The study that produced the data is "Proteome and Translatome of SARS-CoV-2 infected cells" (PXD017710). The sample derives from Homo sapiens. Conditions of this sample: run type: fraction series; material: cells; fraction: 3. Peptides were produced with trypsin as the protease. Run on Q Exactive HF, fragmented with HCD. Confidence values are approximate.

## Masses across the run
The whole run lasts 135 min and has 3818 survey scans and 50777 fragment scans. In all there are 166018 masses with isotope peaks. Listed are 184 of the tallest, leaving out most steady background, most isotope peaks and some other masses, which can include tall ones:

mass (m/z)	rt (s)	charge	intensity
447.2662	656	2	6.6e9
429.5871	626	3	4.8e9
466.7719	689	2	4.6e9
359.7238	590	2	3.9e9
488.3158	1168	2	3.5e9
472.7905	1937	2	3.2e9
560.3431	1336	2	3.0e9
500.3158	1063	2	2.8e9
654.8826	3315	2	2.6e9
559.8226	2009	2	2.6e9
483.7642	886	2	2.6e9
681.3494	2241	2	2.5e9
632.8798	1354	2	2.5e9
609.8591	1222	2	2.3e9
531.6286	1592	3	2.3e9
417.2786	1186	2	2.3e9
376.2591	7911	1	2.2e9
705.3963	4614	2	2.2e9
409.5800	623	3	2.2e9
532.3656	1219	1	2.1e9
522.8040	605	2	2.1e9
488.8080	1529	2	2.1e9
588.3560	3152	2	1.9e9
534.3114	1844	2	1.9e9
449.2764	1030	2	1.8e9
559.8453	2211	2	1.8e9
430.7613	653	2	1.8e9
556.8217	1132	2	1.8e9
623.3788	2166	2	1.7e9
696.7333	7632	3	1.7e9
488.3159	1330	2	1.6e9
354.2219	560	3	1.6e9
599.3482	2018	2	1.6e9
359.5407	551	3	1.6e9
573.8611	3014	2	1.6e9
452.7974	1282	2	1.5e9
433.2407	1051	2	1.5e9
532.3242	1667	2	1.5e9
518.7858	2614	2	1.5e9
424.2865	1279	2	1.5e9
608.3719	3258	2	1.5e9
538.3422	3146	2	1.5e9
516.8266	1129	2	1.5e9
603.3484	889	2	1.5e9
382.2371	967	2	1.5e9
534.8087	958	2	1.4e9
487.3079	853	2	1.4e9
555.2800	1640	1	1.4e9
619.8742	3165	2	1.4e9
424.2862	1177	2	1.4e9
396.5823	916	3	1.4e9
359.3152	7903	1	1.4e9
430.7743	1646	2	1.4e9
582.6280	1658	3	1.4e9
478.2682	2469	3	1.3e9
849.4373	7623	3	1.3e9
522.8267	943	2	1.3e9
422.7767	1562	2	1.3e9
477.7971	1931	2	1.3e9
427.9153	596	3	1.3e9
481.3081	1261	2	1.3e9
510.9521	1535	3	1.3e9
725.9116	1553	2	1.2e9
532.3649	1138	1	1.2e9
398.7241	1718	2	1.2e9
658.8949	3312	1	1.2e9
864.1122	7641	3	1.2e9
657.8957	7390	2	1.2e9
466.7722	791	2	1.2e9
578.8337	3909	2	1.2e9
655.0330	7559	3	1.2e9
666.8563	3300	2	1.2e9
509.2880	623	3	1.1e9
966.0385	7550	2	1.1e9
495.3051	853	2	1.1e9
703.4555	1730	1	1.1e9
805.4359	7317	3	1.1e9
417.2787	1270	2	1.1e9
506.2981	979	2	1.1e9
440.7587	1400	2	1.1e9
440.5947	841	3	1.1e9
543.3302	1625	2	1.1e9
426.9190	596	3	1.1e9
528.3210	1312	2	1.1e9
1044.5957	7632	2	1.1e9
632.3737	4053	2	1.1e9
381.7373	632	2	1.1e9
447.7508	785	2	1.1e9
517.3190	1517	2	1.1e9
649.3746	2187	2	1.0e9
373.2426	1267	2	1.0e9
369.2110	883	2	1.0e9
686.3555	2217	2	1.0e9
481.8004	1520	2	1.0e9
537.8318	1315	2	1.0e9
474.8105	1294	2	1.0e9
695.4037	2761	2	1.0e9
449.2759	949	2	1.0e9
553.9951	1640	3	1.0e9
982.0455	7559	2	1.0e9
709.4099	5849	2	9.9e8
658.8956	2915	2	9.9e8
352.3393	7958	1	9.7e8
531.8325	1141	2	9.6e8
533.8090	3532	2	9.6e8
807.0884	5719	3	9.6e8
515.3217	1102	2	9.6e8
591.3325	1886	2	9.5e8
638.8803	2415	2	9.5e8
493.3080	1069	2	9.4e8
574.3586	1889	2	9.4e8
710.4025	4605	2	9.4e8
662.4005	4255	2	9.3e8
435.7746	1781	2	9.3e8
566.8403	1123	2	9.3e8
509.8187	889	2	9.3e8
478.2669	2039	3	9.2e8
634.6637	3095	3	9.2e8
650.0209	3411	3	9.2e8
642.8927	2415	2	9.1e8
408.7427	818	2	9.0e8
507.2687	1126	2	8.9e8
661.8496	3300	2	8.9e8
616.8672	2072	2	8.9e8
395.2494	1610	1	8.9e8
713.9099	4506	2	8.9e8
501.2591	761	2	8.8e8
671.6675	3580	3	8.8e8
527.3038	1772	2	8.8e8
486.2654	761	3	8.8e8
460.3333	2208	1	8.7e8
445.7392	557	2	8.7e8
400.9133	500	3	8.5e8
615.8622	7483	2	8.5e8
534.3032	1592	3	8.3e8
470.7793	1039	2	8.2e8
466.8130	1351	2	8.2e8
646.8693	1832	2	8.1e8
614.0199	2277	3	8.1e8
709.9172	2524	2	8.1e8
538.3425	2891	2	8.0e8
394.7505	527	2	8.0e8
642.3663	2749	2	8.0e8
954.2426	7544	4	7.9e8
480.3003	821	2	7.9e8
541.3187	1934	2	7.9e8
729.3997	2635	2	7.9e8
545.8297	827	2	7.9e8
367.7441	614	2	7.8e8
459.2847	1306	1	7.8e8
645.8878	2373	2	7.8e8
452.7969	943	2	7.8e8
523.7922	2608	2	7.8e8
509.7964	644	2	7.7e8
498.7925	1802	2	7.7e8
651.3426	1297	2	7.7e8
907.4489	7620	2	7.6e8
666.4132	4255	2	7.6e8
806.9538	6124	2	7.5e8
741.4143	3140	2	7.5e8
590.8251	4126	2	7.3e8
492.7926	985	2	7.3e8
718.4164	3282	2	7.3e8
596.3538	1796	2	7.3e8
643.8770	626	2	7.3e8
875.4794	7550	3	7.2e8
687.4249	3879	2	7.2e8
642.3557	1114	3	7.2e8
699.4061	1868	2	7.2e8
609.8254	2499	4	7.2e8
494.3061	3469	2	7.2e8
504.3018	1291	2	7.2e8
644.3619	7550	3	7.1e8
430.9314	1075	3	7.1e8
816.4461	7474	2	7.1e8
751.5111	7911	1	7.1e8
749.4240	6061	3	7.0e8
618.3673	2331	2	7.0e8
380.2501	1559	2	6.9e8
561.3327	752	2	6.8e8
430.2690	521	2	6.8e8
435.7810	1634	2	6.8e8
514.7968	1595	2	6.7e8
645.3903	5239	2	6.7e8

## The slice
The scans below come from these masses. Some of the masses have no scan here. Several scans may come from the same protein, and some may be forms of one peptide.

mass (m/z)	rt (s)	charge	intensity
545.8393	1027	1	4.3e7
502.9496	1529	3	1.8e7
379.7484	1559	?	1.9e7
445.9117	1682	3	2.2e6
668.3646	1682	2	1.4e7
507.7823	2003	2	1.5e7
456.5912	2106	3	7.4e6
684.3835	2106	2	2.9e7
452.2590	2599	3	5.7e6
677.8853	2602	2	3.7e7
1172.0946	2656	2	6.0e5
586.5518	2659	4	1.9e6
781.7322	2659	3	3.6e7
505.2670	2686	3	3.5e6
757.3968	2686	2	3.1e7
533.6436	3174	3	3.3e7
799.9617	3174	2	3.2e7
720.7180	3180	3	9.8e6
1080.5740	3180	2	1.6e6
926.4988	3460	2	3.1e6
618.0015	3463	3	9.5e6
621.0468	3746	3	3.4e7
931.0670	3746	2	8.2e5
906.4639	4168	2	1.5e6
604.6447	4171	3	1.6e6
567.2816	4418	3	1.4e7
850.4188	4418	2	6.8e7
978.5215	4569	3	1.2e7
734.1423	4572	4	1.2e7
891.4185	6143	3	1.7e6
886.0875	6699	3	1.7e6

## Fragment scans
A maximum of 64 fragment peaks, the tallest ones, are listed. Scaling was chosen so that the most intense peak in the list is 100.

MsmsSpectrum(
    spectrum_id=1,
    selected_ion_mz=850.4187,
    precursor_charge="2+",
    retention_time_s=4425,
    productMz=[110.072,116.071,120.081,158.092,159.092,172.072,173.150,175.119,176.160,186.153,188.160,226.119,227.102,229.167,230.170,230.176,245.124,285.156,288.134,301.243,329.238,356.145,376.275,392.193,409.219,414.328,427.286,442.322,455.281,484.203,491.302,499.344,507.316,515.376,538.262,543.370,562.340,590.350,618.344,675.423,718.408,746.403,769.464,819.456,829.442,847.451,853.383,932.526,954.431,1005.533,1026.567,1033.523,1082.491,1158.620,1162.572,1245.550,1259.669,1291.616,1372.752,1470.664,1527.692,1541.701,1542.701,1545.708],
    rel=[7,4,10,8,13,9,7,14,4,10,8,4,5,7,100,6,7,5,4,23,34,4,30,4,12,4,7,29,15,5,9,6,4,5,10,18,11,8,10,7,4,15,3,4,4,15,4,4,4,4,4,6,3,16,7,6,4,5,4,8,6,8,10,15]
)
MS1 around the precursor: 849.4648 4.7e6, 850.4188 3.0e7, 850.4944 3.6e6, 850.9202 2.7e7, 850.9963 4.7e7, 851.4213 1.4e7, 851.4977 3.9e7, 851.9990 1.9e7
Assigned peaks: imm(F) (120.081); y1-NH3 (158.092); imm(W) (159.092); y1 (175.119); whole tag (230.170); y2-NH3 (245.124); y3-NH3 (392.193); y3 (409.219); a2 (427.286); b2 (455.281); y4 (538.262); a3 (590.350); b3 (618.344); a4 (718.408); b4 (746.403); a5 (819.456); b5-H2O (829.442); b5 (847.451); y6 (853.383); y7 (954.431); a6 (1005.533); b6 (1033.523); y8 (1082.491); b7 (1162.572); y9 (1245.550); b8 (1291.616)
Proposed sequence: [TMT6plex]-PQYQTWEEFSR (99%)
Further peaks fit a co-eluting peptide: [TMT6plex]-VLTPEEQLADK[TMT6plex] (2+, m/z 851.00): y1 (376.275); b2 (442.322); y2 (491.302); b3 (543.370); y3 (562.340); y4 (675.423); b5 (769.464); y6 (932.526); b7 (1026.567); y8 (1158.620); y9 (1259.669); y10 (1372.752)

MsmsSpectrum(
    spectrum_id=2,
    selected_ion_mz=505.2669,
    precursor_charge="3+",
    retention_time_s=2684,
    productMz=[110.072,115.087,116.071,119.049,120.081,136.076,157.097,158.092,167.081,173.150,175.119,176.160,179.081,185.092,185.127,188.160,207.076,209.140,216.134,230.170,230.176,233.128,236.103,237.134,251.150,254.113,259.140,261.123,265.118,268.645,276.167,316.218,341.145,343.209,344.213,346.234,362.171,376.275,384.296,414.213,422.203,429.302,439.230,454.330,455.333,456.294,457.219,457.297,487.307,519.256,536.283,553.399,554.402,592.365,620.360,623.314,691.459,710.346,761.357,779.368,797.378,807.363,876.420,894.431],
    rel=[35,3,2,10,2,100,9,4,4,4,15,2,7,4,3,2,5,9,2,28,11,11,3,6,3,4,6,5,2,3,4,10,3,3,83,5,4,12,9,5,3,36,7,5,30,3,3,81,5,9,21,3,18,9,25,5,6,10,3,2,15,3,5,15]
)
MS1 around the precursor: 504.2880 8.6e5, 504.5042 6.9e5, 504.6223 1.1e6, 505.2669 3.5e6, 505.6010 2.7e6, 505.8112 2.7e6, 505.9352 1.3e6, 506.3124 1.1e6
Assigned peaks: imm(Y) (136.076); internal-PS-CO (157.097); y1-NH3 (158.092); internal-PS-H2O (167.081); y1 (175.119); internal-PS (185.092); whole tag (230.170); internal-YP-CO (233.128); y2-NH3 (259.140); internal-YP (261.123); internal-YT (265.118); y4^2 (268.645); y2 (276.167); a1 (316.218); b1 (344.213); internal-PYT (362.171); y3-NH3 (422.203); a2 (429.302); y3 (439.230); b2 (457.297); y4-NH3 (519.256); y4 (536.283); a3 (592.365); b3 (620.360); y5 (623.314); y6 (710.346); y7-H2O (779.368); y7 (797.378); y8-H2O (876.420); y8 (894.431)
Proposed sequence: [TMT6plex]-NLYPSSSPYTR (99%)

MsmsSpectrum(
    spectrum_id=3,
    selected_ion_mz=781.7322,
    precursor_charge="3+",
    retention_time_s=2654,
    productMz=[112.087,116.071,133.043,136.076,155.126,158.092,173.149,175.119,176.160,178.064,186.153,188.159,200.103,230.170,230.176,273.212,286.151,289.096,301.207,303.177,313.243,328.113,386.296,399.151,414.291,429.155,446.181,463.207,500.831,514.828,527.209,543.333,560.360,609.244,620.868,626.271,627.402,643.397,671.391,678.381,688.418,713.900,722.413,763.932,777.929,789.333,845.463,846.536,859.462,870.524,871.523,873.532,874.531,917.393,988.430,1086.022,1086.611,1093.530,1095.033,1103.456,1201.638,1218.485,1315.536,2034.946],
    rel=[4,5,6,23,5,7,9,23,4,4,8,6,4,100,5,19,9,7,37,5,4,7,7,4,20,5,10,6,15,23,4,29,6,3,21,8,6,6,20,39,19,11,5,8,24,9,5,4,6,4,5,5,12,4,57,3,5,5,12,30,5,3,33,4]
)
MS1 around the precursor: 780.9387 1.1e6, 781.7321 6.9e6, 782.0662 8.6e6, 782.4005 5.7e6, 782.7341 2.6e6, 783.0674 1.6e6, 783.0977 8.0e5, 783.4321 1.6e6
Assigned peaks: imm(R-NH3) (112.087); imm(C(cam)) (133.043); imm(Y) (136.076); y1-NH3 (158.092); y1 (175.119); internal-AQ (200.103); whole tag (230.170); a1 (273.212); y2-NH3 (286.151); internal-C[Carbamidomethyl]Q (289.096); b1 (301.207); y2 (303.177); internal-PDD (328.113); a2 (386.296); internal-PDDA (399.151); b2 (414.291); y3-NH3 (446.181); y3 (463.207); b5^2 (514.828); internal-PDDAQ (527.209); b3 (543.333); y4-NH3 (609.244); b7^2 (620.868); y4 (626.271); a4 (643.397); b4 (671.391); b8^2 (678.381); b9^2 (713.900); b10^2 (777.929); y5 (789.333); b11^2 (859.462); y6 (917.393); y7 (988.430); y8 (1103.456); y9 (1218.485); y10 (1315.536)
Proposed sequence: [TMT6plex]-ALEQK[TMT6plex]PDDAQYYC[Carbamidomethyl]QR (99%)

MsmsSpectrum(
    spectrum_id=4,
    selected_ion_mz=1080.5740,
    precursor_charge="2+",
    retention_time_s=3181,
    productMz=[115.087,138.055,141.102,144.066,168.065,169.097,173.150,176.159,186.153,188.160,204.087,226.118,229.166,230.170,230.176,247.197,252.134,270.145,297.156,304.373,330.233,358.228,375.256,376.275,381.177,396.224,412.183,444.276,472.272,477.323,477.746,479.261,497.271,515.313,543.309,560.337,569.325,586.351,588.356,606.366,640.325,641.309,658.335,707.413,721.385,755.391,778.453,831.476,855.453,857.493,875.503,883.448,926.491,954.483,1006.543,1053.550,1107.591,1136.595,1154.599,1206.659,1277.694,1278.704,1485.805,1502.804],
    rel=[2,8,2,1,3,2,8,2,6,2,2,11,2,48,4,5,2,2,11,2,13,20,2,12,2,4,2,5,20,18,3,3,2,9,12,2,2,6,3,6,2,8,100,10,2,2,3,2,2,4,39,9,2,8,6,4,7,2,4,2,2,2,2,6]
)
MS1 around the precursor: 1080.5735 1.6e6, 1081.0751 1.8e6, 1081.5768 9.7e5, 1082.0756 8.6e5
Assigned peaks: internal-PA-CO (141.102); internal-PA (169.097); internal-PQ (226.118); whole tag (230.170); internal-PAT-H2O (252.134); internal-PAT (270.145); internal-PQA (297.156); a1 (330.233); b1 (358.228); y1 (376.275); internal-PQAV (396.224); internal-ADPQ (412.183); a2 (444.276); b2 (472.272); y2 (477.323); internal-PQAVT (497.271); a3 (515.313); b3 (543.309); y3-H2O (588.356); y3 (606.366); b4-H2O (640.325); b4-NH3 (641.309); b4 (658.335); y4 (707.413); b5 (755.391); y5 (778.453); a6 (855.453); y6-H2O (857.493); y6 (875.503); b6 (883.448); a7 (926.491); b7 (954.483); y7 (1006.543); b8 (1053.550); y8 (1107.591); b9-H2O (1136.595); b9 (1154.599); y9 (1206.659); y10 (1277.694); y10 iso1 (1278.704); y12 (1502.804)
Proposed sequence: [TMT6plex]-QNADPQAVTMPATETK[TMT6plex] (99%)

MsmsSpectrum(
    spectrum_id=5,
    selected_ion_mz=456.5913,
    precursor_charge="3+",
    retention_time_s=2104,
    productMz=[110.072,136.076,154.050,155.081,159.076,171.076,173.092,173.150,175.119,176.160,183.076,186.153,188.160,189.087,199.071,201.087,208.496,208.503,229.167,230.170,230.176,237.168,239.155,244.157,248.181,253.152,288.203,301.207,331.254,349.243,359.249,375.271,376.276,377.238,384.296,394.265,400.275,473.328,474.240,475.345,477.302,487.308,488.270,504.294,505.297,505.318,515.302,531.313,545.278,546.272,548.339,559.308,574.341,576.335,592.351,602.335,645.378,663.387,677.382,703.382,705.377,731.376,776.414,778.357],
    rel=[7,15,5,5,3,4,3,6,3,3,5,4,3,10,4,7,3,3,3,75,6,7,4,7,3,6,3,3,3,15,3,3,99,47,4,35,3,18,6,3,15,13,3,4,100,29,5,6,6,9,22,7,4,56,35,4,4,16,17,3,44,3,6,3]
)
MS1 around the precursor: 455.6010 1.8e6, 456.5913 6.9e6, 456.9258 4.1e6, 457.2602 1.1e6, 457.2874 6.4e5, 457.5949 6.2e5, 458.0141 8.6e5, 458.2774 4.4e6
Assigned peaks: internal-AS (159.076); internal-AE-CO (173.092); internal-AE-H2O (183.076); internal-AE (201.087); whole tag (230.170); y2-H2O^2 (244.157); a1 (349.243); y1-NH3 (359.249); y1 (376.276); b1 (377.238); a2 (477.302); y2-H2O (487.308); b2-NH3 (488.270); b2 (505.297); y2 (505.318); a3 (548.339); b3-NH3 (559.308); y3-H2O (574.341); b3 (576.335); y3 (592.351); y4-H2O (645.378); y4 (663.387); a4 (677.382); b4 (705.377); b5 (776.414)
Proposed sequence: [TMT6plex]-FQAEASEK[TMT6plex] (99%)

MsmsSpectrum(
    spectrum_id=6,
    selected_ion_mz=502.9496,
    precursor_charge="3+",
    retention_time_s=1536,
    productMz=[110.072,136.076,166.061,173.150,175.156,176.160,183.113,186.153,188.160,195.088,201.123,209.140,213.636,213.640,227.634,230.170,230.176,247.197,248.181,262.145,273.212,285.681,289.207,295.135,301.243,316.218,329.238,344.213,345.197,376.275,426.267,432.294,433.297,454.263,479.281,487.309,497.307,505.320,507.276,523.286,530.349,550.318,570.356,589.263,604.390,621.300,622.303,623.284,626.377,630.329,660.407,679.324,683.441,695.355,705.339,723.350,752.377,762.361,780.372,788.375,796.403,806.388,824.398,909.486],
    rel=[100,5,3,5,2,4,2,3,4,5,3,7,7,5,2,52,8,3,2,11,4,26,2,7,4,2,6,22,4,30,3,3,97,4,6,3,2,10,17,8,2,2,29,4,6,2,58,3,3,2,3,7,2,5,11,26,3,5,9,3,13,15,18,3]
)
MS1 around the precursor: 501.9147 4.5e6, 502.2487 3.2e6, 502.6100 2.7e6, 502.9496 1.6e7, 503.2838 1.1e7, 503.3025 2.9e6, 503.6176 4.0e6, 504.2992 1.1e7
Assigned peaks: imm(H) (110.072); imm(Y) (136.076); internal-HG (195.088); whole tag (230.170); y3^2 (285.681); a1 (316.218); b1 (344.213); y1 (376.275); y2 (433.297); a2 (479.281); b2 (507.276); y3 (570.356); b3 (622.303); y4 (683.441); a4 (695.355); b4-H2O (705.339); b4 (723.350); a5 (796.403); b5-H2O (806.388); b5 (824.398)
Proposed sequence: [TMT6plex]-NYDTTIHGK[TMT6plex] (99%)

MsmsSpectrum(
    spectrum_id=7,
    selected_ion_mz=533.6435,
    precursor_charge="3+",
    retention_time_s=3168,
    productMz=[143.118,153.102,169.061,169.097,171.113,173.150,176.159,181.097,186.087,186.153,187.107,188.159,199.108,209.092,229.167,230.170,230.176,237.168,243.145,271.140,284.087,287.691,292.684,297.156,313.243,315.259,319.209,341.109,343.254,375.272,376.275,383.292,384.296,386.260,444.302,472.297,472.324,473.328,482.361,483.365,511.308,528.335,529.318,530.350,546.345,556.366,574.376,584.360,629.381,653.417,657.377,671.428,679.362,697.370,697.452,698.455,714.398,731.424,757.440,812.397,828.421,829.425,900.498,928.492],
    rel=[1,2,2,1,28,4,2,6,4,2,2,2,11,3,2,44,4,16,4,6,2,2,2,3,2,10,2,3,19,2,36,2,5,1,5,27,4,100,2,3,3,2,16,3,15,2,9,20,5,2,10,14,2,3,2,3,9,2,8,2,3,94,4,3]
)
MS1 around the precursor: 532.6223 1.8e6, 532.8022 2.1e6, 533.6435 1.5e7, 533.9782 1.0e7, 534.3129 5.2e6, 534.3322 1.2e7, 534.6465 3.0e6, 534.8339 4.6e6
Assigned peaks: internal-PT-CO (171.113); internal-PT-H2O (181.097); internal-GQ (186.087); internal-PT (199.108); whole tag (230.170); y2^2 (237.168); y3^2 (287.691); a1 (315.259); b1 (343.254); y1 (376.275); a2 (444.302); b2 (472.297); y2 (473.328); b3-H2O (511.308); b3 (529.318); y3-H2O (556.366); y3 (574.376); a4 (629.381); y4-H2O (653.417); b4 (657.377); y4 (671.428); b5-NH3 (697.370); b5 (714.398); b6-NH3 (812.397); b6 (829.425); a7 (900.498); b7 (928.492)
Proposed sequence: [TMT6plex]-LEGQGDVPTPK[TMT6plex] (99%)

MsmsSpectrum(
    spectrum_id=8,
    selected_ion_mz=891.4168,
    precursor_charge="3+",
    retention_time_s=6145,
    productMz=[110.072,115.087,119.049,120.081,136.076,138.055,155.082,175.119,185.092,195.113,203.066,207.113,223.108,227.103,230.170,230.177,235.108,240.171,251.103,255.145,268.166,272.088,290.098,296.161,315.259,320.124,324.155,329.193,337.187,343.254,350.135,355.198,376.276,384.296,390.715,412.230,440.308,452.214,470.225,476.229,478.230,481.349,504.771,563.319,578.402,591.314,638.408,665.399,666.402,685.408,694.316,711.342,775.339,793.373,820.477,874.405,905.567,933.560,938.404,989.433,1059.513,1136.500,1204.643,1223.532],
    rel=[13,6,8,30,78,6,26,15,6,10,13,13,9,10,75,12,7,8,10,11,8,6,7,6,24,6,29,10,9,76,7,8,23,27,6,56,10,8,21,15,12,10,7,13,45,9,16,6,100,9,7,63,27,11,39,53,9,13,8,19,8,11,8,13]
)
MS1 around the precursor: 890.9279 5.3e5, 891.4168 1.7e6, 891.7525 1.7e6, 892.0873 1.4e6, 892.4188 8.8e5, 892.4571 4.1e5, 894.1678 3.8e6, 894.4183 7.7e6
Assigned peaks: imm(F) (120.081); imm(Y) (136.076); y1 (175.119); whole tag (230.170); y2-NH3 (255.145); internal-PGL (268.166); internal-SDS-H2O (272.088); internal-SDS (290.098); a1 (315.259); internal-PPE (324.155); y3 (329.193); b1 (343.254); internal-SFD (350.135); internal-PGLS (355.198); y4-CH4SO (412.230); b2 (440.308); internal-PGLSD (470.225); y4 (476.229); internal-PPEPG (478.230); internal-PPEPGL (591.314); a4 (638.408); b4 (666.402); y7-CH4SO (711.342); y7 (775.339); b6 (820.477); y8-CH4SO (874.405); a7 (905.567); b7 (933.560); y8 (938.404); y9-CH4SO (989.433); y10-CH4SO (1136.500); b10-H2O (1204.643); y11-CH4SO (1223.532)
Proposed sequence: [TMT6plex]-LPPEPGLSDSYSFDYPSDM[Oxidation]GPR (90%)

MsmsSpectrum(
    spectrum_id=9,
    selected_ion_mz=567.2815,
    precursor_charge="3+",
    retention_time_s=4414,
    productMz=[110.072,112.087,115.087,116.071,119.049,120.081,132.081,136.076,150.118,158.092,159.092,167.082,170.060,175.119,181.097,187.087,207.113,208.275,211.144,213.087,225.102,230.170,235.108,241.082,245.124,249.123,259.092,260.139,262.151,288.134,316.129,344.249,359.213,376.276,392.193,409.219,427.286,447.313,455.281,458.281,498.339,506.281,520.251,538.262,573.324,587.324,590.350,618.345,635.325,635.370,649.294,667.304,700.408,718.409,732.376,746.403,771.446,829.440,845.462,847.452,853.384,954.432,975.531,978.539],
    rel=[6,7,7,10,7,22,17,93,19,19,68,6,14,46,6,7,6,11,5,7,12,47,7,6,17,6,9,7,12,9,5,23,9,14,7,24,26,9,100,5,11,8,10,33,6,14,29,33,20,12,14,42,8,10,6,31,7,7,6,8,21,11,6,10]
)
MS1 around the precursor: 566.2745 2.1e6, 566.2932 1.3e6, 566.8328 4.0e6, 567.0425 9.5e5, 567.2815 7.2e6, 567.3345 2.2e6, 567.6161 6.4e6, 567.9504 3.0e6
The same neutral mass as scan 1, at another charge and at about the same time. Shared peaks include that scan's b3, b4, b5, y1, y3, y4, y6 and y7.
Assigned peaks: imm(R-NH3) (112.087); imm(F) (120.081); imm(Y) (136.076); y1-NH3 (158.092); imm(W) (159.092); y1 (175.119); internal-FS-CO (207.113); whole tag (230.170); internal-FS (235.108); internal-EE-H2O (241.082); y2-NH3 (245.124); internal-EE (259.092); internal-TW-CO (260.139); y2 (262.151); internal-TW (288.134); internal-WE (316.129); y3-NH3 (392.193); y3 (409.219); a2 (427.286); b2 (455.281); y4-H2O (520.251); y4 (538.262); a3 (590.350); b3 (618.345); y5-H2O (649.294); y5 (667.304); a4 (718.409); b4 (746.403); b5-H2O (829.440); b5 (847.452); y6 (853.384); y7 (954.432)
Proposed sequence: [TMT6plex]-PQYQTWEEFSR (99%)

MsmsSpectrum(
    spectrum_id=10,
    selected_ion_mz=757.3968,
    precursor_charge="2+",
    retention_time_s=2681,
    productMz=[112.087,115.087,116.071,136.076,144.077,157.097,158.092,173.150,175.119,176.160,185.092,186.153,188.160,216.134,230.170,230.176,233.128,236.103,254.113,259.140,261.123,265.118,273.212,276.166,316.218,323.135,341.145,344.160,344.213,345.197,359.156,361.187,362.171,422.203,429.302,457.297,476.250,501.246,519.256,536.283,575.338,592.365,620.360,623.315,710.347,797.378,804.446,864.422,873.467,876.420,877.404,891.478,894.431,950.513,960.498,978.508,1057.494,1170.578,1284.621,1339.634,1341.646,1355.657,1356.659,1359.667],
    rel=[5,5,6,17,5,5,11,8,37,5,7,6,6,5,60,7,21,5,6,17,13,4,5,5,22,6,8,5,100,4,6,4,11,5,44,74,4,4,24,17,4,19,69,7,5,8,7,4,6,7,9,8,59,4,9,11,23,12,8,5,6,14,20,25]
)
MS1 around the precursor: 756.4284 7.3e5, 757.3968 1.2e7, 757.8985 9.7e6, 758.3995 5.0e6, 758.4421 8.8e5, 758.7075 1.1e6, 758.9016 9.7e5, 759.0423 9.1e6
The same neutral mass as scan 2, in a different charge state and at about the same time. Recurring here: scan 2's b3, y1, y2, y4, y5, y6, y7 and y8.
Assigned peaks: imm(R-NH3) (112.087); imm(Y) (136.076); internal-PS-CO (157.097); y1-NH3 (158.092); y1 (175.119); internal-PS (185.092); whole tag (230.170); internal-YP-CO (233.128); y2-NH3 (259.140); internal-YP (261.123); internal-YT (265.118); y2 (276.166); a1 (316.218); internal-PYT-H2O (344.160); b1 (344.213); internal-PSSS (359.156); internal-PYT (362.171); y3-NH3 (422.203); a2 (429.302); b2 (457.297); y4-NH3 (519.256); y4 (536.283); a3 (592.365); b3 (620.360); y5 (623.315); y6 (710.347); y7 (797.378); b5 (804.446); b6-H2O (873.467); y8-H2O (876.420); y8-NH3 (877.404); b6 (891.478); y8 (894.431); a7 (950.513); b7-H2O (960.498); b7 (978.508); y9 (1057.494); y10 (1170.578)
Proposed sequence: [TMT6plex]-NLYPSSSPYTR (99%)

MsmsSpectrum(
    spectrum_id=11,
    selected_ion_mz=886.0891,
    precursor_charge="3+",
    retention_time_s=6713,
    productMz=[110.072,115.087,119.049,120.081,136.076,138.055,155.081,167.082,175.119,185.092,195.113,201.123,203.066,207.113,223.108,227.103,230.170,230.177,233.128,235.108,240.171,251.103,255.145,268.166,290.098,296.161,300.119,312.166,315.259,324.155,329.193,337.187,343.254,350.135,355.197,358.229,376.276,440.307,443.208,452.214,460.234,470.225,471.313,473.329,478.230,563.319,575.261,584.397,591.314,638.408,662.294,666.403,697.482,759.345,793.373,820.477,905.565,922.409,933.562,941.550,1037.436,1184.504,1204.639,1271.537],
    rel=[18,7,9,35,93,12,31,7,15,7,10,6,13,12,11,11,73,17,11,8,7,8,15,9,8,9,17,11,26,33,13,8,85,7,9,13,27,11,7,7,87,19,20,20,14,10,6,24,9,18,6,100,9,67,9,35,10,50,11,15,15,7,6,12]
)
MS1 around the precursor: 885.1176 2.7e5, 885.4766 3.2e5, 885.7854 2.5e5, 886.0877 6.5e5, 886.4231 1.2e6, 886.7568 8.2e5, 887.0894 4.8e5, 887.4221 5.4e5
Against scan 8, this peptide measures about 15.98 Da lighter. Recurring here: scan 8's b1, b2, b4, b6, b7, y1 and y3. Shifted by that mass: that scan's y4 to 460.234, y7 to 759.345, y8 to 922.409.
Assigned peaks: imm(F) (120.081); imm(Y) (136.076); internal-PG (155.081); internal-PS-H2O (167.082); y1 (175.119); internal-PS (185.092); internal-PP (195.113); internal-LS (201.123); internal-SD (203.066); internal-SF-CO (207.113); internal-SY-CO (223.108); internal-PE (227.103); whole tag (230.170); internal-SF (235.108); internal-SY (251.103); y2-NH3 (255.145); internal-PGL (268.166); internal-SDS (290.098); internal-PSD (300.119); y3-NH3 (312.166); a1 (315.259); internal-PPE (324.155); y3 (329.193); b1 (343.254); internal-SFD (350.135); internal-PGLS (355.197); b2 (440.307); y4-NH3 (443.208); y4 (460.234); internal-PGLSD (470.225); internal-PPEPG (478.230); y5 (575.261); internal-PPEPGL (591.314); a4 (638.408); y6 (662.294); b4 (666.403); y7 (759.345); b6 (820.477); a7 (905.565); y8 (922.409); b7 (933.562); y9 (1037.436); y10 (1184.504); b10-H2O (1204.639); y11 (1271.537)
Proposed sequence: [TMT6plex]-LPPEPGLSDSYSFDYPSDMGPR (99%)

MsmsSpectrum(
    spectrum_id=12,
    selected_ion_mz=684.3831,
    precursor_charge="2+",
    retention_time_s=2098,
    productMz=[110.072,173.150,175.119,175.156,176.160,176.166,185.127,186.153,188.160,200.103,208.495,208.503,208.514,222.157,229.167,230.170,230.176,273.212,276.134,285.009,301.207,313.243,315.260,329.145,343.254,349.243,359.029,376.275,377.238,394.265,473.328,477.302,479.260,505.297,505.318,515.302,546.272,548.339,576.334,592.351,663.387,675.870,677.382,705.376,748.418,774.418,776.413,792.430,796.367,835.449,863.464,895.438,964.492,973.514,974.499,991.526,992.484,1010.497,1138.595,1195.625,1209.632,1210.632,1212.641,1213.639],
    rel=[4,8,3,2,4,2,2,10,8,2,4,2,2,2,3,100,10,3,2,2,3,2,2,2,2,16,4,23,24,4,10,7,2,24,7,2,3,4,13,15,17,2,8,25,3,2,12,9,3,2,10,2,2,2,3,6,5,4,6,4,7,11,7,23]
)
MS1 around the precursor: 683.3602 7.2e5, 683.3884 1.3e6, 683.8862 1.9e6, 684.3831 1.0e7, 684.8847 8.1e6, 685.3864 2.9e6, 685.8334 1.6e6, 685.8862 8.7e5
The same neutral mass as scan 5, in a different charge state and at about the same time. Recurring here: that scan's b2, b3, b4, b5, y1, y2, y3 and y4.
Assigned peaks: internal-QA (200.103); whole tag (230.170); internal-QAE (329.145); a1 (349.243); y1 (376.275); b1 (377.238); a2 (477.302); b2 (505.297); y2 (505.318); a3 (548.339); b3 (576.334); y3 (592.351); y4 (663.387); precursor-NH3^2 (675.870); a4 (677.382); b4 (705.376); a5 (748.418); y5-H2O (774.418); b5 (776.413); y5 (792.430); y6 (863.464); a7 (964.492); y7-H2O (973.514); y7-NH3 (974.499); y7 (991.526); b7 (992.484)
Proposed sequence: [TMT6plex]-FQAEASEK[TMT6plex] (99%)

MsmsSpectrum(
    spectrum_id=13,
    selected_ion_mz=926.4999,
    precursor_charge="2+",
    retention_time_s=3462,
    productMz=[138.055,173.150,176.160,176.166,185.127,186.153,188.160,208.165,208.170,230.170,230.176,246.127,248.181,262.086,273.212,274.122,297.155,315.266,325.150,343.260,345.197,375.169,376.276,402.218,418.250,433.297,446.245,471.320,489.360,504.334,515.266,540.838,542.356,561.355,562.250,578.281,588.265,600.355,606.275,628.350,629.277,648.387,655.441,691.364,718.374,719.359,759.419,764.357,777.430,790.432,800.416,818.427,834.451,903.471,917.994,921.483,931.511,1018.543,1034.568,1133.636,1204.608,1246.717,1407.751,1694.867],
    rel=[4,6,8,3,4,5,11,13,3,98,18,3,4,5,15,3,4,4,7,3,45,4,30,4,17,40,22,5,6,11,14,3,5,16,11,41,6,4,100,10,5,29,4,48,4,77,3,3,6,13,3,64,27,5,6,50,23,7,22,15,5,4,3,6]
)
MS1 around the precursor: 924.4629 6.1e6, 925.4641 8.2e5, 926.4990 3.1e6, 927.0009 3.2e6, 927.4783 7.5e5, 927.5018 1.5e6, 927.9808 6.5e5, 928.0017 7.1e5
Assigned peaks: whole tag (230.170); internal-C[Carbamidomethyl]I-CO (246.127); internal-TC[Carbamidomethyl] (262.086); internal-C[Carbamidomethyl]I (274.122); b1 (345.197); internal-TC[Carbamidomethyl]I (375.169); y1 (376.276); a2 (418.250); y2 (433.297); b2 (446.245); y3 (504.334); y4 (561.355); a3 (578.281); b3-H2O (588.265); b3 (606.275); y5 (648.387); a4 (691.364); b4 (719.359); y6-H2O (759.419); y6 (777.430); a5 (790.432); b5-H2O (800.416); b5 (818.427); y7 (834.451); y8-H2O (903.471); y8 (921.483); b6 (931.511); b7 (1018.543); y9 (1034.568); y10 (1133.636); b9 (1204.608); y11 (1246.717)
Proposed sequence: [TMT6plex]-DTC[Carbamidomethyl]IVISGESGAGK[TMT6plex] (99%)

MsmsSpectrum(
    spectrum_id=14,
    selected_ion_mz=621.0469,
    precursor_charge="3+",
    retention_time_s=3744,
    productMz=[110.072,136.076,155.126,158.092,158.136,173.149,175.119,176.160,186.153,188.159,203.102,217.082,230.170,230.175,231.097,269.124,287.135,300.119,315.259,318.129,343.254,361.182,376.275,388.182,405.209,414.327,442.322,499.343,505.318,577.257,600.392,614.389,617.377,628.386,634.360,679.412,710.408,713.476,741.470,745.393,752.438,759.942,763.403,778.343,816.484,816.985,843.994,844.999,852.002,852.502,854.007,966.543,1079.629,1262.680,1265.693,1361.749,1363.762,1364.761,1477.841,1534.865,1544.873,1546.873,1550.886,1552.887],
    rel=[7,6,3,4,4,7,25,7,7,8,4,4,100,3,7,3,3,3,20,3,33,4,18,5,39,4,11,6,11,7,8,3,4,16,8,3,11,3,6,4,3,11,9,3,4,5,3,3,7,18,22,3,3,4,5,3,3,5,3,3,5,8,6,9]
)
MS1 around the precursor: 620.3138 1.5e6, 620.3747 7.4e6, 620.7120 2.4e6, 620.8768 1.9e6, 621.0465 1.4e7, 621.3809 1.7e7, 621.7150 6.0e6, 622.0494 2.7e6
Assigned peaks: whole tag (230.170); a1 (315.259); b1 (343.254); y1 (376.275); a2 (414.327); b2 (442.322); b3 (499.343); y2 (505.318); a4 (600.392); b7^2 (614.389); y6^2 (617.377); b4 (628.386); y3 (634.360); y8^2 (710.408); a5 (713.476); b5 (741.470); y4-H2O (745.393); y9^2 (759.942); y4 (763.403)
Proposed sequence: [TMT6plex]-LVGEIK[TMT6plex]EEEK[TMT6plex] (99%)

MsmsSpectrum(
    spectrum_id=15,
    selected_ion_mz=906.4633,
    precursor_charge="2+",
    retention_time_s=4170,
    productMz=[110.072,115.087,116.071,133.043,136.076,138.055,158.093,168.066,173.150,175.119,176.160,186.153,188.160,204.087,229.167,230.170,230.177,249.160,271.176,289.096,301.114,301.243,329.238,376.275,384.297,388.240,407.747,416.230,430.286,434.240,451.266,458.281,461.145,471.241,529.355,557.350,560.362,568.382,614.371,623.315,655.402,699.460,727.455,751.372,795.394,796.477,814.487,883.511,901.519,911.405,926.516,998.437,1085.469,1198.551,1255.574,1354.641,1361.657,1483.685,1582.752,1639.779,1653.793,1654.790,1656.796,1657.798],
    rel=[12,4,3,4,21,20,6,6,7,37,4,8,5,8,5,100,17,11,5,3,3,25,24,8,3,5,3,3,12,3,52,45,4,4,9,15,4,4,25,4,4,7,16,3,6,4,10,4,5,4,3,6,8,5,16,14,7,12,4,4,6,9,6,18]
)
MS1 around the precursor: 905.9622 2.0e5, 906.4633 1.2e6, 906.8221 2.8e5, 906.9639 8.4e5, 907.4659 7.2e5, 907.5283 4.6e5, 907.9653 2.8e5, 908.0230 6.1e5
Assigned peaks: imm(C(cam)) (133.043); imm(Y) (136.076); y1-NH3 (158.093); y1 (175.119); whole tag (230.170); y2-NH3 (271.176); internal-C[Carbamidomethyl]Q (289.096); internal-QGD (301.114); a1 (301.243); b1 (329.238); a2 (430.286); y3-NH3 (434.240); y3 (451.266); b2 (458.281); internal-C[Carbamidomethyl]QGD (461.145); a3 (529.355); b3 (557.350); b4 (614.371); y5 (623.315); a5 (699.460); b5 (727.455); y6 (751.372); b6-H2O (796.477); b6 (814.487); b7-H2O (883.511); b7 (901.519); y7 (911.405); y8 (998.437); y9 (1085.469); y10 (1198.551); y11 (1255.574); y12 (1354.641); b11 (1361.657); y13 (1483.685)
Proposed sequence: [TMT6plex]-VEVGLSSC[Carbamidomethyl]QGDYIR (99%)

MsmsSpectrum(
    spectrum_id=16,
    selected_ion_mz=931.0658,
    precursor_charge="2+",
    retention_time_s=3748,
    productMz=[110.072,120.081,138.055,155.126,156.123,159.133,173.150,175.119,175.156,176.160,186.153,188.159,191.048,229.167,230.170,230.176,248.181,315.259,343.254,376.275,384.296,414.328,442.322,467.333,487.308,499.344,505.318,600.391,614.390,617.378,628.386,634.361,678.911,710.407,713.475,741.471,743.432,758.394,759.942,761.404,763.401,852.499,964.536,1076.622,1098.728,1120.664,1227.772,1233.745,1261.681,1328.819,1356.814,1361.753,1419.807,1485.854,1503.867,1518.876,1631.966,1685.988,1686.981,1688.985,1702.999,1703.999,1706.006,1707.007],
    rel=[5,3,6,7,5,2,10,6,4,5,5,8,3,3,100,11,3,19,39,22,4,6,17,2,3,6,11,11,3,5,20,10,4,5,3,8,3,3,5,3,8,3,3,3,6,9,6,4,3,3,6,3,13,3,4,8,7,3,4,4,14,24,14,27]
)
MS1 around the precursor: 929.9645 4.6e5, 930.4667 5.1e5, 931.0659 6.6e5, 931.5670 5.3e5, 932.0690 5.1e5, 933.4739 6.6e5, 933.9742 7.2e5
Same neutral mass as scan 14, at another charge and at about the same time. The peaks in common include that scan's b7^2, y1, y2, y3, y4, y6^2, y8^2 and y9^2.
Assigned peaks: whole tag (230.170); a1 (315.259); b1 (343.254); y1 (376.275); a2 (414.328); b2 (442.322); y2-H2O (487.308); b3 (499.344); y2 (505.318); a4 (600.391); b7^2 (614.390); y6^2 (617.378); b4 (628.386); y3 (634.361); b8^2 (678.911); y8^2 (710.407); a5 (713.475); b5 (741.471); b9^2 (743.432); y9^2 (759.942); y4 (763.401); b6 (1098.728); y5 (1120.664); b7 (1227.772); y6 (1233.745); a8 (1328.819); b8 (1356.814); y8 (1419.807); b9 (1485.854); y9 (1518.876)
Proposed sequence: [TMT6plex]-LVGEIK[TMT6plex]EEEK[TMT6plex] (99%)

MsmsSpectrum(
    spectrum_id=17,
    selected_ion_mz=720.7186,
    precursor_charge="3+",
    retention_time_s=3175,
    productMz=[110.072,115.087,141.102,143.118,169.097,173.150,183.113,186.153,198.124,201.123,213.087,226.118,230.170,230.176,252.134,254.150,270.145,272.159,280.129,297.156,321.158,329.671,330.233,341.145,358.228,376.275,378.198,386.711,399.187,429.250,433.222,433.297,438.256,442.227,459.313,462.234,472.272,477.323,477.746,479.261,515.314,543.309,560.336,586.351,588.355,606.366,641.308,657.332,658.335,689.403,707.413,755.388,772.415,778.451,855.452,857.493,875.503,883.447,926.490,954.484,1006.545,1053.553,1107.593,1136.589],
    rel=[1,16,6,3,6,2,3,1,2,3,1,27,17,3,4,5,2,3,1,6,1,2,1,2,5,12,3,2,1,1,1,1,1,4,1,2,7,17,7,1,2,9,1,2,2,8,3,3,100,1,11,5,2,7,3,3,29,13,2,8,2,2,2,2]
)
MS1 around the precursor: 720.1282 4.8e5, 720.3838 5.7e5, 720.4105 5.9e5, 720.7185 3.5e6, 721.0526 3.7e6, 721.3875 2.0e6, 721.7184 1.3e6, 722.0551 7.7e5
Same neutral mass as scan 4, in a different charge state and at about the same time. Shared peaks include scan 4's y1, y2, y3, y4, y5, y6, y7 and y8.
Assigned peaks: internal-PA-CO (141.102); internal-PA (169.097); internal-VT-H2O (183.113); internal-PQ-CO (198.124); internal-VT (201.123); internal-DP (213.087); internal-PQ (226.118); whole tag (230.170); internal-PAT-H2O (252.134); internal-AVT-H2O (254.150); internal-PAT (270.145); internal-AVT (272.159); internal-PQA (297.156); a1 (330.233); internal-DPQ (341.145); b1 (358.228); y1 (376.275); internal-PATE (399.187); y6-H2O^2 (429.250); y6^2 (438.256); y2-H2O (459.313); b2 (472.272); y2 (477.323); a3 (515.314); b3 (543.309); y3-H2O (588.355); y3 (606.366); b4-NH3 (641.308); b4 (658.335); y4-H2O (689.403); y4 (707.413); b5 (755.388); y5 (778.451); a6 (855.452); y6-H2O (857.493); y6 (875.503); b6 (883.447); a7 (926.490); b7 (954.484); y7 (1006.545); b8 (1053.553); y8 (1107.593); b9-H2O (1136.589)
Proposed sequence: [TMT6plex]-QNADPQAVTMPATETK[TMT6plex] (99%)

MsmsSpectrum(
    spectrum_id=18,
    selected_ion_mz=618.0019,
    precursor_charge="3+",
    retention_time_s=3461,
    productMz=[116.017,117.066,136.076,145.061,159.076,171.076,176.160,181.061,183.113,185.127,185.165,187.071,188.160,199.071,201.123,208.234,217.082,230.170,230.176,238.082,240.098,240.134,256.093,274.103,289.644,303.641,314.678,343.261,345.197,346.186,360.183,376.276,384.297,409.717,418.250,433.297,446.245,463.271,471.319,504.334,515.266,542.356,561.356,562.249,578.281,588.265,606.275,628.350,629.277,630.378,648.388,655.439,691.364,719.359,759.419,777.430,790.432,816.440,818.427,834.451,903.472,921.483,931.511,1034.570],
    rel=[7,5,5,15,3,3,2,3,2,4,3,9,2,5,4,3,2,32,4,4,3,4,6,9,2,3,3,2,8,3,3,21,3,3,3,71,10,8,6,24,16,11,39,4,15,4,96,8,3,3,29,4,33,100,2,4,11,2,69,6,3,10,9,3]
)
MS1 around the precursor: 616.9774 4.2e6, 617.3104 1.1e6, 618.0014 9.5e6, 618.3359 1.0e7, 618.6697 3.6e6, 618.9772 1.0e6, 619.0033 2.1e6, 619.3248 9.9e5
The same neutral mass as scan 13, at another charge and at about the same time. Recurring here: scan 13's y2, y3, y4, y5, y6, y7, y8 and y9.
Assigned peaks: internal-SG-CO (117.066); internal-SG (145.061); internal-GE-CO (159.076); internal-IS-H2O (183.113); internal-GE (187.071); internal-ES-H2O (199.071); internal-IS (201.123); internal-ES (217.082); whole tag (230.170); internal-SGE-H2O (256.093); internal-SGE (274.103); b1 (345.197); y1 (376.276); a2 (418.250); y2 (433.297); b2 (446.245); y3 (504.334); y4 (561.356); a3 (578.281); b3-H2O (588.265); b3 (606.275); y5-H2O (630.378); y5 (648.388); a4 (691.364); b4 (719.359); y6-H2O (759.419); y6 (777.430); a5 (790.432); y7-H2O (816.440); b5 (818.427); y7 (834.451); y8-H2O (903.472); y8 (921.483); b6 (931.511); y9 (1034.570)
Proposed sequence: [TMT6plex]-DTC[Carbamidomethyl]IVISGESGAGK[TMT6plex] (99%)

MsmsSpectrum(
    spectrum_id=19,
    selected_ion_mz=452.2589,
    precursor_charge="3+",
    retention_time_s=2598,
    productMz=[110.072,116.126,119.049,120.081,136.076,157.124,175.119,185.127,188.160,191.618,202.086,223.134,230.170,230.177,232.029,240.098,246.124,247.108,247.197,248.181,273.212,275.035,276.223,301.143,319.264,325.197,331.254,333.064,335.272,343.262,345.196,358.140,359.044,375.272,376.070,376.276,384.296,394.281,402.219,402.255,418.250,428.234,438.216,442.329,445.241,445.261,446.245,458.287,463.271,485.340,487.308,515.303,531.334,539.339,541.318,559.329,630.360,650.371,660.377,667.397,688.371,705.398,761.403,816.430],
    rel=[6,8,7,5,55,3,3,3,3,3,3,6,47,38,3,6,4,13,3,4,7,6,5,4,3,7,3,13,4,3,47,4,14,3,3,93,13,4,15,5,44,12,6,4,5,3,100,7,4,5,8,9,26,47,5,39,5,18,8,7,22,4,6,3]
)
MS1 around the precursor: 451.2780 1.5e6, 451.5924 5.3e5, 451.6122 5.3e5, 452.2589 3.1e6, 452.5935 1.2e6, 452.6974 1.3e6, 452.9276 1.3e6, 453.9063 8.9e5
Assigned peaks: imm(Y) (136.076); whole tag (230.170); b1 (345.196); y1 (376.276); a2 (418.250); b2-H2O (428.234); b2 (446.245); a3 (531.334); y2 (539.339); b3-H2O (541.318); b3 (559.329); y3-NH3 (650.371); a4 (660.377); y3 (667.397); b4 (688.371); b5 (816.430)
Proposed sequence: [TMT6plex]-DTIEQYK[TMT6plex] (99%)

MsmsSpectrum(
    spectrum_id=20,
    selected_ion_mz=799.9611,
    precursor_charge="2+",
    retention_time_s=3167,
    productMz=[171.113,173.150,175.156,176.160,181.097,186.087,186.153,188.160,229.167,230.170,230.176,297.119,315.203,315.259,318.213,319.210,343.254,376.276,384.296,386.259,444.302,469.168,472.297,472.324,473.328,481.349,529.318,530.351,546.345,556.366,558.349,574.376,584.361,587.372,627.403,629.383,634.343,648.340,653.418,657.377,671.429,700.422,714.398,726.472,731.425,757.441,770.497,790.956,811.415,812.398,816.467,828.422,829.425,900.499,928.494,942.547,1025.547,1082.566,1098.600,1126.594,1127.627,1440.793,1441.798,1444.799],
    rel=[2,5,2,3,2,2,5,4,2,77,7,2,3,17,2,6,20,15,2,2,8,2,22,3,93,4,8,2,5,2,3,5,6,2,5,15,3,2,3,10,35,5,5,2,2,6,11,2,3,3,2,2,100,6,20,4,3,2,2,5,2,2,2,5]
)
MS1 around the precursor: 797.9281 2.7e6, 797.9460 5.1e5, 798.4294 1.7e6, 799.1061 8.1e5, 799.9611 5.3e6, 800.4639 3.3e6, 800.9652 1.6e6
Same neutral mass as scan 7, at another charge and at about the same time. The peaks in common include scan 7's b4, b5, b6, b7, y1, y2, y3 and y4.
Assigned peaks: internal-GQ (186.087); whole tag (230.170); a1 (315.259); b1 (343.254); y1 (376.276); a2 (444.302); b2 (472.297); y2 (473.328); b3 (529.318); y3-H2O (556.366); y3 (574.376); a4 (629.383); y4-H2O (653.418); b4 (657.377); y4 (671.429); b5 (714.398); y5 (770.497); precursor-H2O^2 (790.956); b6-H2O (811.415); b6-NH3 (812.398); b6 (829.425); a7 (900.499); b7 (928.494); y7 (942.547); b8 (1025.547); a9 (1098.600); b9 (1126.594); y9 (1127.627)
Proposed sequence: [TMT6plex]-LEGQGDVPTPK[TMT6plex] (99%)

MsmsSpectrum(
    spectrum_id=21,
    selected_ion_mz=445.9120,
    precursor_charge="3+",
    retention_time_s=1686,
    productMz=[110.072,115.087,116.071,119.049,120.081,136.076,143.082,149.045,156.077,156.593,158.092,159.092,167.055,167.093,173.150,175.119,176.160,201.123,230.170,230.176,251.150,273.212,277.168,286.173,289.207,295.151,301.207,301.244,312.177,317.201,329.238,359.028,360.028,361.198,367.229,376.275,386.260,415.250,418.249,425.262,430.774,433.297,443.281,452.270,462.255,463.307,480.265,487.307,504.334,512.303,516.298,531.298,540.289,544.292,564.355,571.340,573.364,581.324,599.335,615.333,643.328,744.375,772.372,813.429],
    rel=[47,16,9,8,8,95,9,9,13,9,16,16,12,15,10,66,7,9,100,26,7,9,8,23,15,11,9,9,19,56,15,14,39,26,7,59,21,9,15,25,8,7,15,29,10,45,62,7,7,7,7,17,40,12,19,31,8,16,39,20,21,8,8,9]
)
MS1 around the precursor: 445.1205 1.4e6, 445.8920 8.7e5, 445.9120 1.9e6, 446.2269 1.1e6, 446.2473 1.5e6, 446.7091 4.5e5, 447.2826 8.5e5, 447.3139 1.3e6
Assigned peaks: imm(Y) (136.076); whole tag (230.170); a1 (289.207); b1 (317.201); y1 (376.275); a2 (452.270); b2-H2O (462.255); y2 (463.307); b2 (480.265); y3 (564.355); a3 (615.333); b3 (643.328); a4 (744.375); b4 (772.372)
Proposed sequence: [TMT6plex]-SYYETSK[TMT6plex] (98%)

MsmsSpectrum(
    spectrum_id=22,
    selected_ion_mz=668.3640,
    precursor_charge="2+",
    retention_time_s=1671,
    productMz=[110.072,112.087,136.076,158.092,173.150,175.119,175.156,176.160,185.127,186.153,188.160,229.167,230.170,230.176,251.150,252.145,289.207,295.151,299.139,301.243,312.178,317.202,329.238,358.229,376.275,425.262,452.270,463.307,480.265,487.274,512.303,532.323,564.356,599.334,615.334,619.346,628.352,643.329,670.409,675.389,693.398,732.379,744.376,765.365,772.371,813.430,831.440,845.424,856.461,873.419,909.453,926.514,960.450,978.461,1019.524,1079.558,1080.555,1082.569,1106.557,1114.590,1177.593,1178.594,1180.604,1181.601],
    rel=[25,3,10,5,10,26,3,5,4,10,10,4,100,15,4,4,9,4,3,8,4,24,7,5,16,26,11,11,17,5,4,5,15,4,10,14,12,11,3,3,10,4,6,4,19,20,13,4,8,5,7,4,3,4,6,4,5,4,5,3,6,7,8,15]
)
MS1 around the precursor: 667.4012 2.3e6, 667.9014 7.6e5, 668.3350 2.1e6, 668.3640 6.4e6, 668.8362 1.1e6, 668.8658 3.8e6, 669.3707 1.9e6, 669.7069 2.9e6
The same neutral mass as scan 21, in a different charge state and at about the same time. Recurring here: scan 21's b1, b2, b3, b4, y1, y2 and y3.
Assigned peaks: imm(Y) (136.076); whole tag (230.170); a1 (289.207); b1 (317.202); y1 (376.275); a2 (452.270); y2 (463.307); b2 (480.265); y3 (564.356); a3 (615.334); b3 (643.329); y4-H2O (675.389); y4 (693.398); a4 (744.376); b4 (772.371); a5 (845.424); y5 (856.461); b5 (873.419); b6 (960.450); y6 (1019.524)
Proposed sequence: [TMT6plex]-SYYETSK[TMT6plex] (99%)

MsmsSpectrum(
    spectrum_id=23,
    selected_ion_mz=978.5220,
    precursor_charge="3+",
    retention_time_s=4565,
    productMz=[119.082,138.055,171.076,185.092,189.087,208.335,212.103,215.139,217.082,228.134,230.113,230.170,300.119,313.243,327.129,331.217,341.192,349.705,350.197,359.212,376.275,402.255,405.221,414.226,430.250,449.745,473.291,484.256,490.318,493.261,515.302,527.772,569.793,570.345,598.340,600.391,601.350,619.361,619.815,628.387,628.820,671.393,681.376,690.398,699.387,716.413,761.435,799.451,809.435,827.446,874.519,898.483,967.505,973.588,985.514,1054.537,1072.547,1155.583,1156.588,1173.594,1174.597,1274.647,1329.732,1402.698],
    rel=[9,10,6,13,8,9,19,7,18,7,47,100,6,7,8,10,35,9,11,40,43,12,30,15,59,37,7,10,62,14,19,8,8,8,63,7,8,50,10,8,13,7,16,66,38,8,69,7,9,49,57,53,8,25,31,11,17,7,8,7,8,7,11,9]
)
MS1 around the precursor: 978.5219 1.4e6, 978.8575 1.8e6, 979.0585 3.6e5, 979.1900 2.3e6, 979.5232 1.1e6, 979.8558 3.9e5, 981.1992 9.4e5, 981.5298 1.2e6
Assigned peaks: internal-ST-H2O (171.076); internal-ST (189.087); internal-TQ-H2O (212.103); internal-LT (215.139); internal-TD (217.082); internal-QV (228.134); internal-TQ (230.113); whole tag (230.170); a1 (331.217); b1 (359.212); y1 (376.275); a2 (402.255); b2 (430.250); y2-NH3 (473.291); y2 (490.318); a4 (570.345); b4 (598.340); y3-H2O (601.350); y3 (619.361); a5 (671.393); b5-H2O (681.376); y4 (690.398); b5 (699.387); y5 (761.435); a6 (799.451); b6-H2O (809.435); b6 (827.446); y6 (874.519); b7 (898.483); b8-H2O (967.505); y7 (973.588); b8 (985.514); b9-H2O (1054.537); b9 (1072.547); b10-H2O (1155.583); b10-H2O iso1 (1156.588); b10 (1173.594); b10 iso1 (1174.597); b11 (1274.647); b12 (1402.698)
Proposed sequence: [TMT6plex]-EAPATQASSTTQLTDTQVLAAENK[TMT6plex] (99%)

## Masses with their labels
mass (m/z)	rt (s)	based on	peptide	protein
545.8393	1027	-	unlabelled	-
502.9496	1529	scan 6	[TMT6plex]-NYDTTIHGK[TMT6plex]	MYO1D
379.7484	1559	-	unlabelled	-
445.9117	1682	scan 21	[TMT6plex]-SYYETSK[TMT6plex]	MAGED2
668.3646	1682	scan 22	[TMT6plex]-SYYETSK[TMT6plex]	MAGED2
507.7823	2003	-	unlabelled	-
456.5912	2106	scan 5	[TMT6plex]-FQAEASEK[TMT6plex]	MAGED2
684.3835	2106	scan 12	[TMT6plex]-FQAEASEK[TMT6plex]	MAGED2
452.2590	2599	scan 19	[TMT6plex]-DTIEQYK[TMT6plex]	MYO1D
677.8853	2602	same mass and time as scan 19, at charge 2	[TMT6plex]-DTIEQYK[TMT6plex]	MYO1D
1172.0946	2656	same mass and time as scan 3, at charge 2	[TMT6plex]-ALEQK[TMT6plex]PDDAQYYC[Carbamidomethyl]QR	SUGT1
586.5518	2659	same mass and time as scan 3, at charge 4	[TMT6plex]-ALEQK[TMT6plex]PDDAQYYC[Carbamidomethyl]QR	SUGT1
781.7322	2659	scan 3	[TMT6plex]-ALEQK[TMT6plex]PDDAQYYC[Carbamidomethyl]QR	SUGT1
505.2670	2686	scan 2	[TMT6plex]-NLYPSSSPYTR	SUGT1
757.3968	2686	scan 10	[TMT6plex]-NLYPSSSPYTR	SUGT1
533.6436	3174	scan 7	[TMT6plex]-LEGQGDVPTPK[TMT6plex]	SUGT1
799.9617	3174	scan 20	[TMT6plex]-LEGQGDVPTPK[TMT6plex]	SUGT1
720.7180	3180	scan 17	[TMT6plex]-QNADPQAVTMPATETK[TMT6plex]	MAGED2
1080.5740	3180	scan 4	[TMT6plex]-QNADPQAVTMPATETK[TMT6plex]	MAGED2
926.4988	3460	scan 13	[TMT6plex]-DTC[Carbamidomethyl]IVISGESGAGK[TMT6plex]	MYO1D (or a close relative)
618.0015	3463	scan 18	[TMT6plex]-DTC[Carbamidomethyl]IVISGESGAGK[TMT6plex]	MYO1D (or a close relative)
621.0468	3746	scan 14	[TMT6plex]-LVGEIK[TMT6plex]EEEK[TMT6plex]	SUGT1
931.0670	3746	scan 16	[TMT6plex]-LVGEIK[TMT6plex]EEEK[TMT6plex]	SUGT1
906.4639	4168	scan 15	[TMT6plex]-VEVGLSSC[Carbamidomethyl]QGDYIR	DHX16
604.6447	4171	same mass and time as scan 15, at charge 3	[TMT6plex]-VEVGLSSC[Carbamidomethyl]QGDYIR	DHX16
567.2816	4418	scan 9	[TMT6plex]-PQYQTWEEFSR	SRP9
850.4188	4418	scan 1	[TMT6plex]-PQYQTWEEFSR	SRP9
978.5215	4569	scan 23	[TMT6plex]-EAPATQASSTTQLTDTQVLAAENK[TMT6plex]	MAGED2
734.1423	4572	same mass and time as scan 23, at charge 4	[TMT6plex]-EAPATQASSTTQLTDTQVLAAENK[TMT6plex]	MAGED2
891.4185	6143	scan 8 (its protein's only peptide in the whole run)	[TMT6plex]-LPPEPGLSDSYSFDYPSDM[Oxidation]GPR	RAVER1 (rests on one peptide)
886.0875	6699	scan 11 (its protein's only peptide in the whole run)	[TMT6plex]-LPPEPGLSDSYSFDYPSDMGPR	RAVER1 (rests on one peptide)

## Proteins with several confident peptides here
- Scans 2, 3, 7, 10, 14, 16 and 20: 4 peptides of Protein SGT1 homolog (SUGT1, Q9Y2Z0). These scans cover residues 37-51, 257-267, 275-285 and 290-299 of its 365 residues.
- Scans 4, 5, 12, 17, 21, 22 and 23: 4 peptides of Melanoma-associated antigen D2 (MAGED2, Q9UNF1). These scans cover residues 14-21, 77-100, 109-124 and 447-453 of its 606 residues.
- Scans 6, 13, 18 and 19: 3 peptides of Unconventional myosin-Id (MYO1D, O94832). These scans cover residues 61-67, 95-108 and 367-375 of its 1006 residues. 1 of the peptides could also come from a close relative.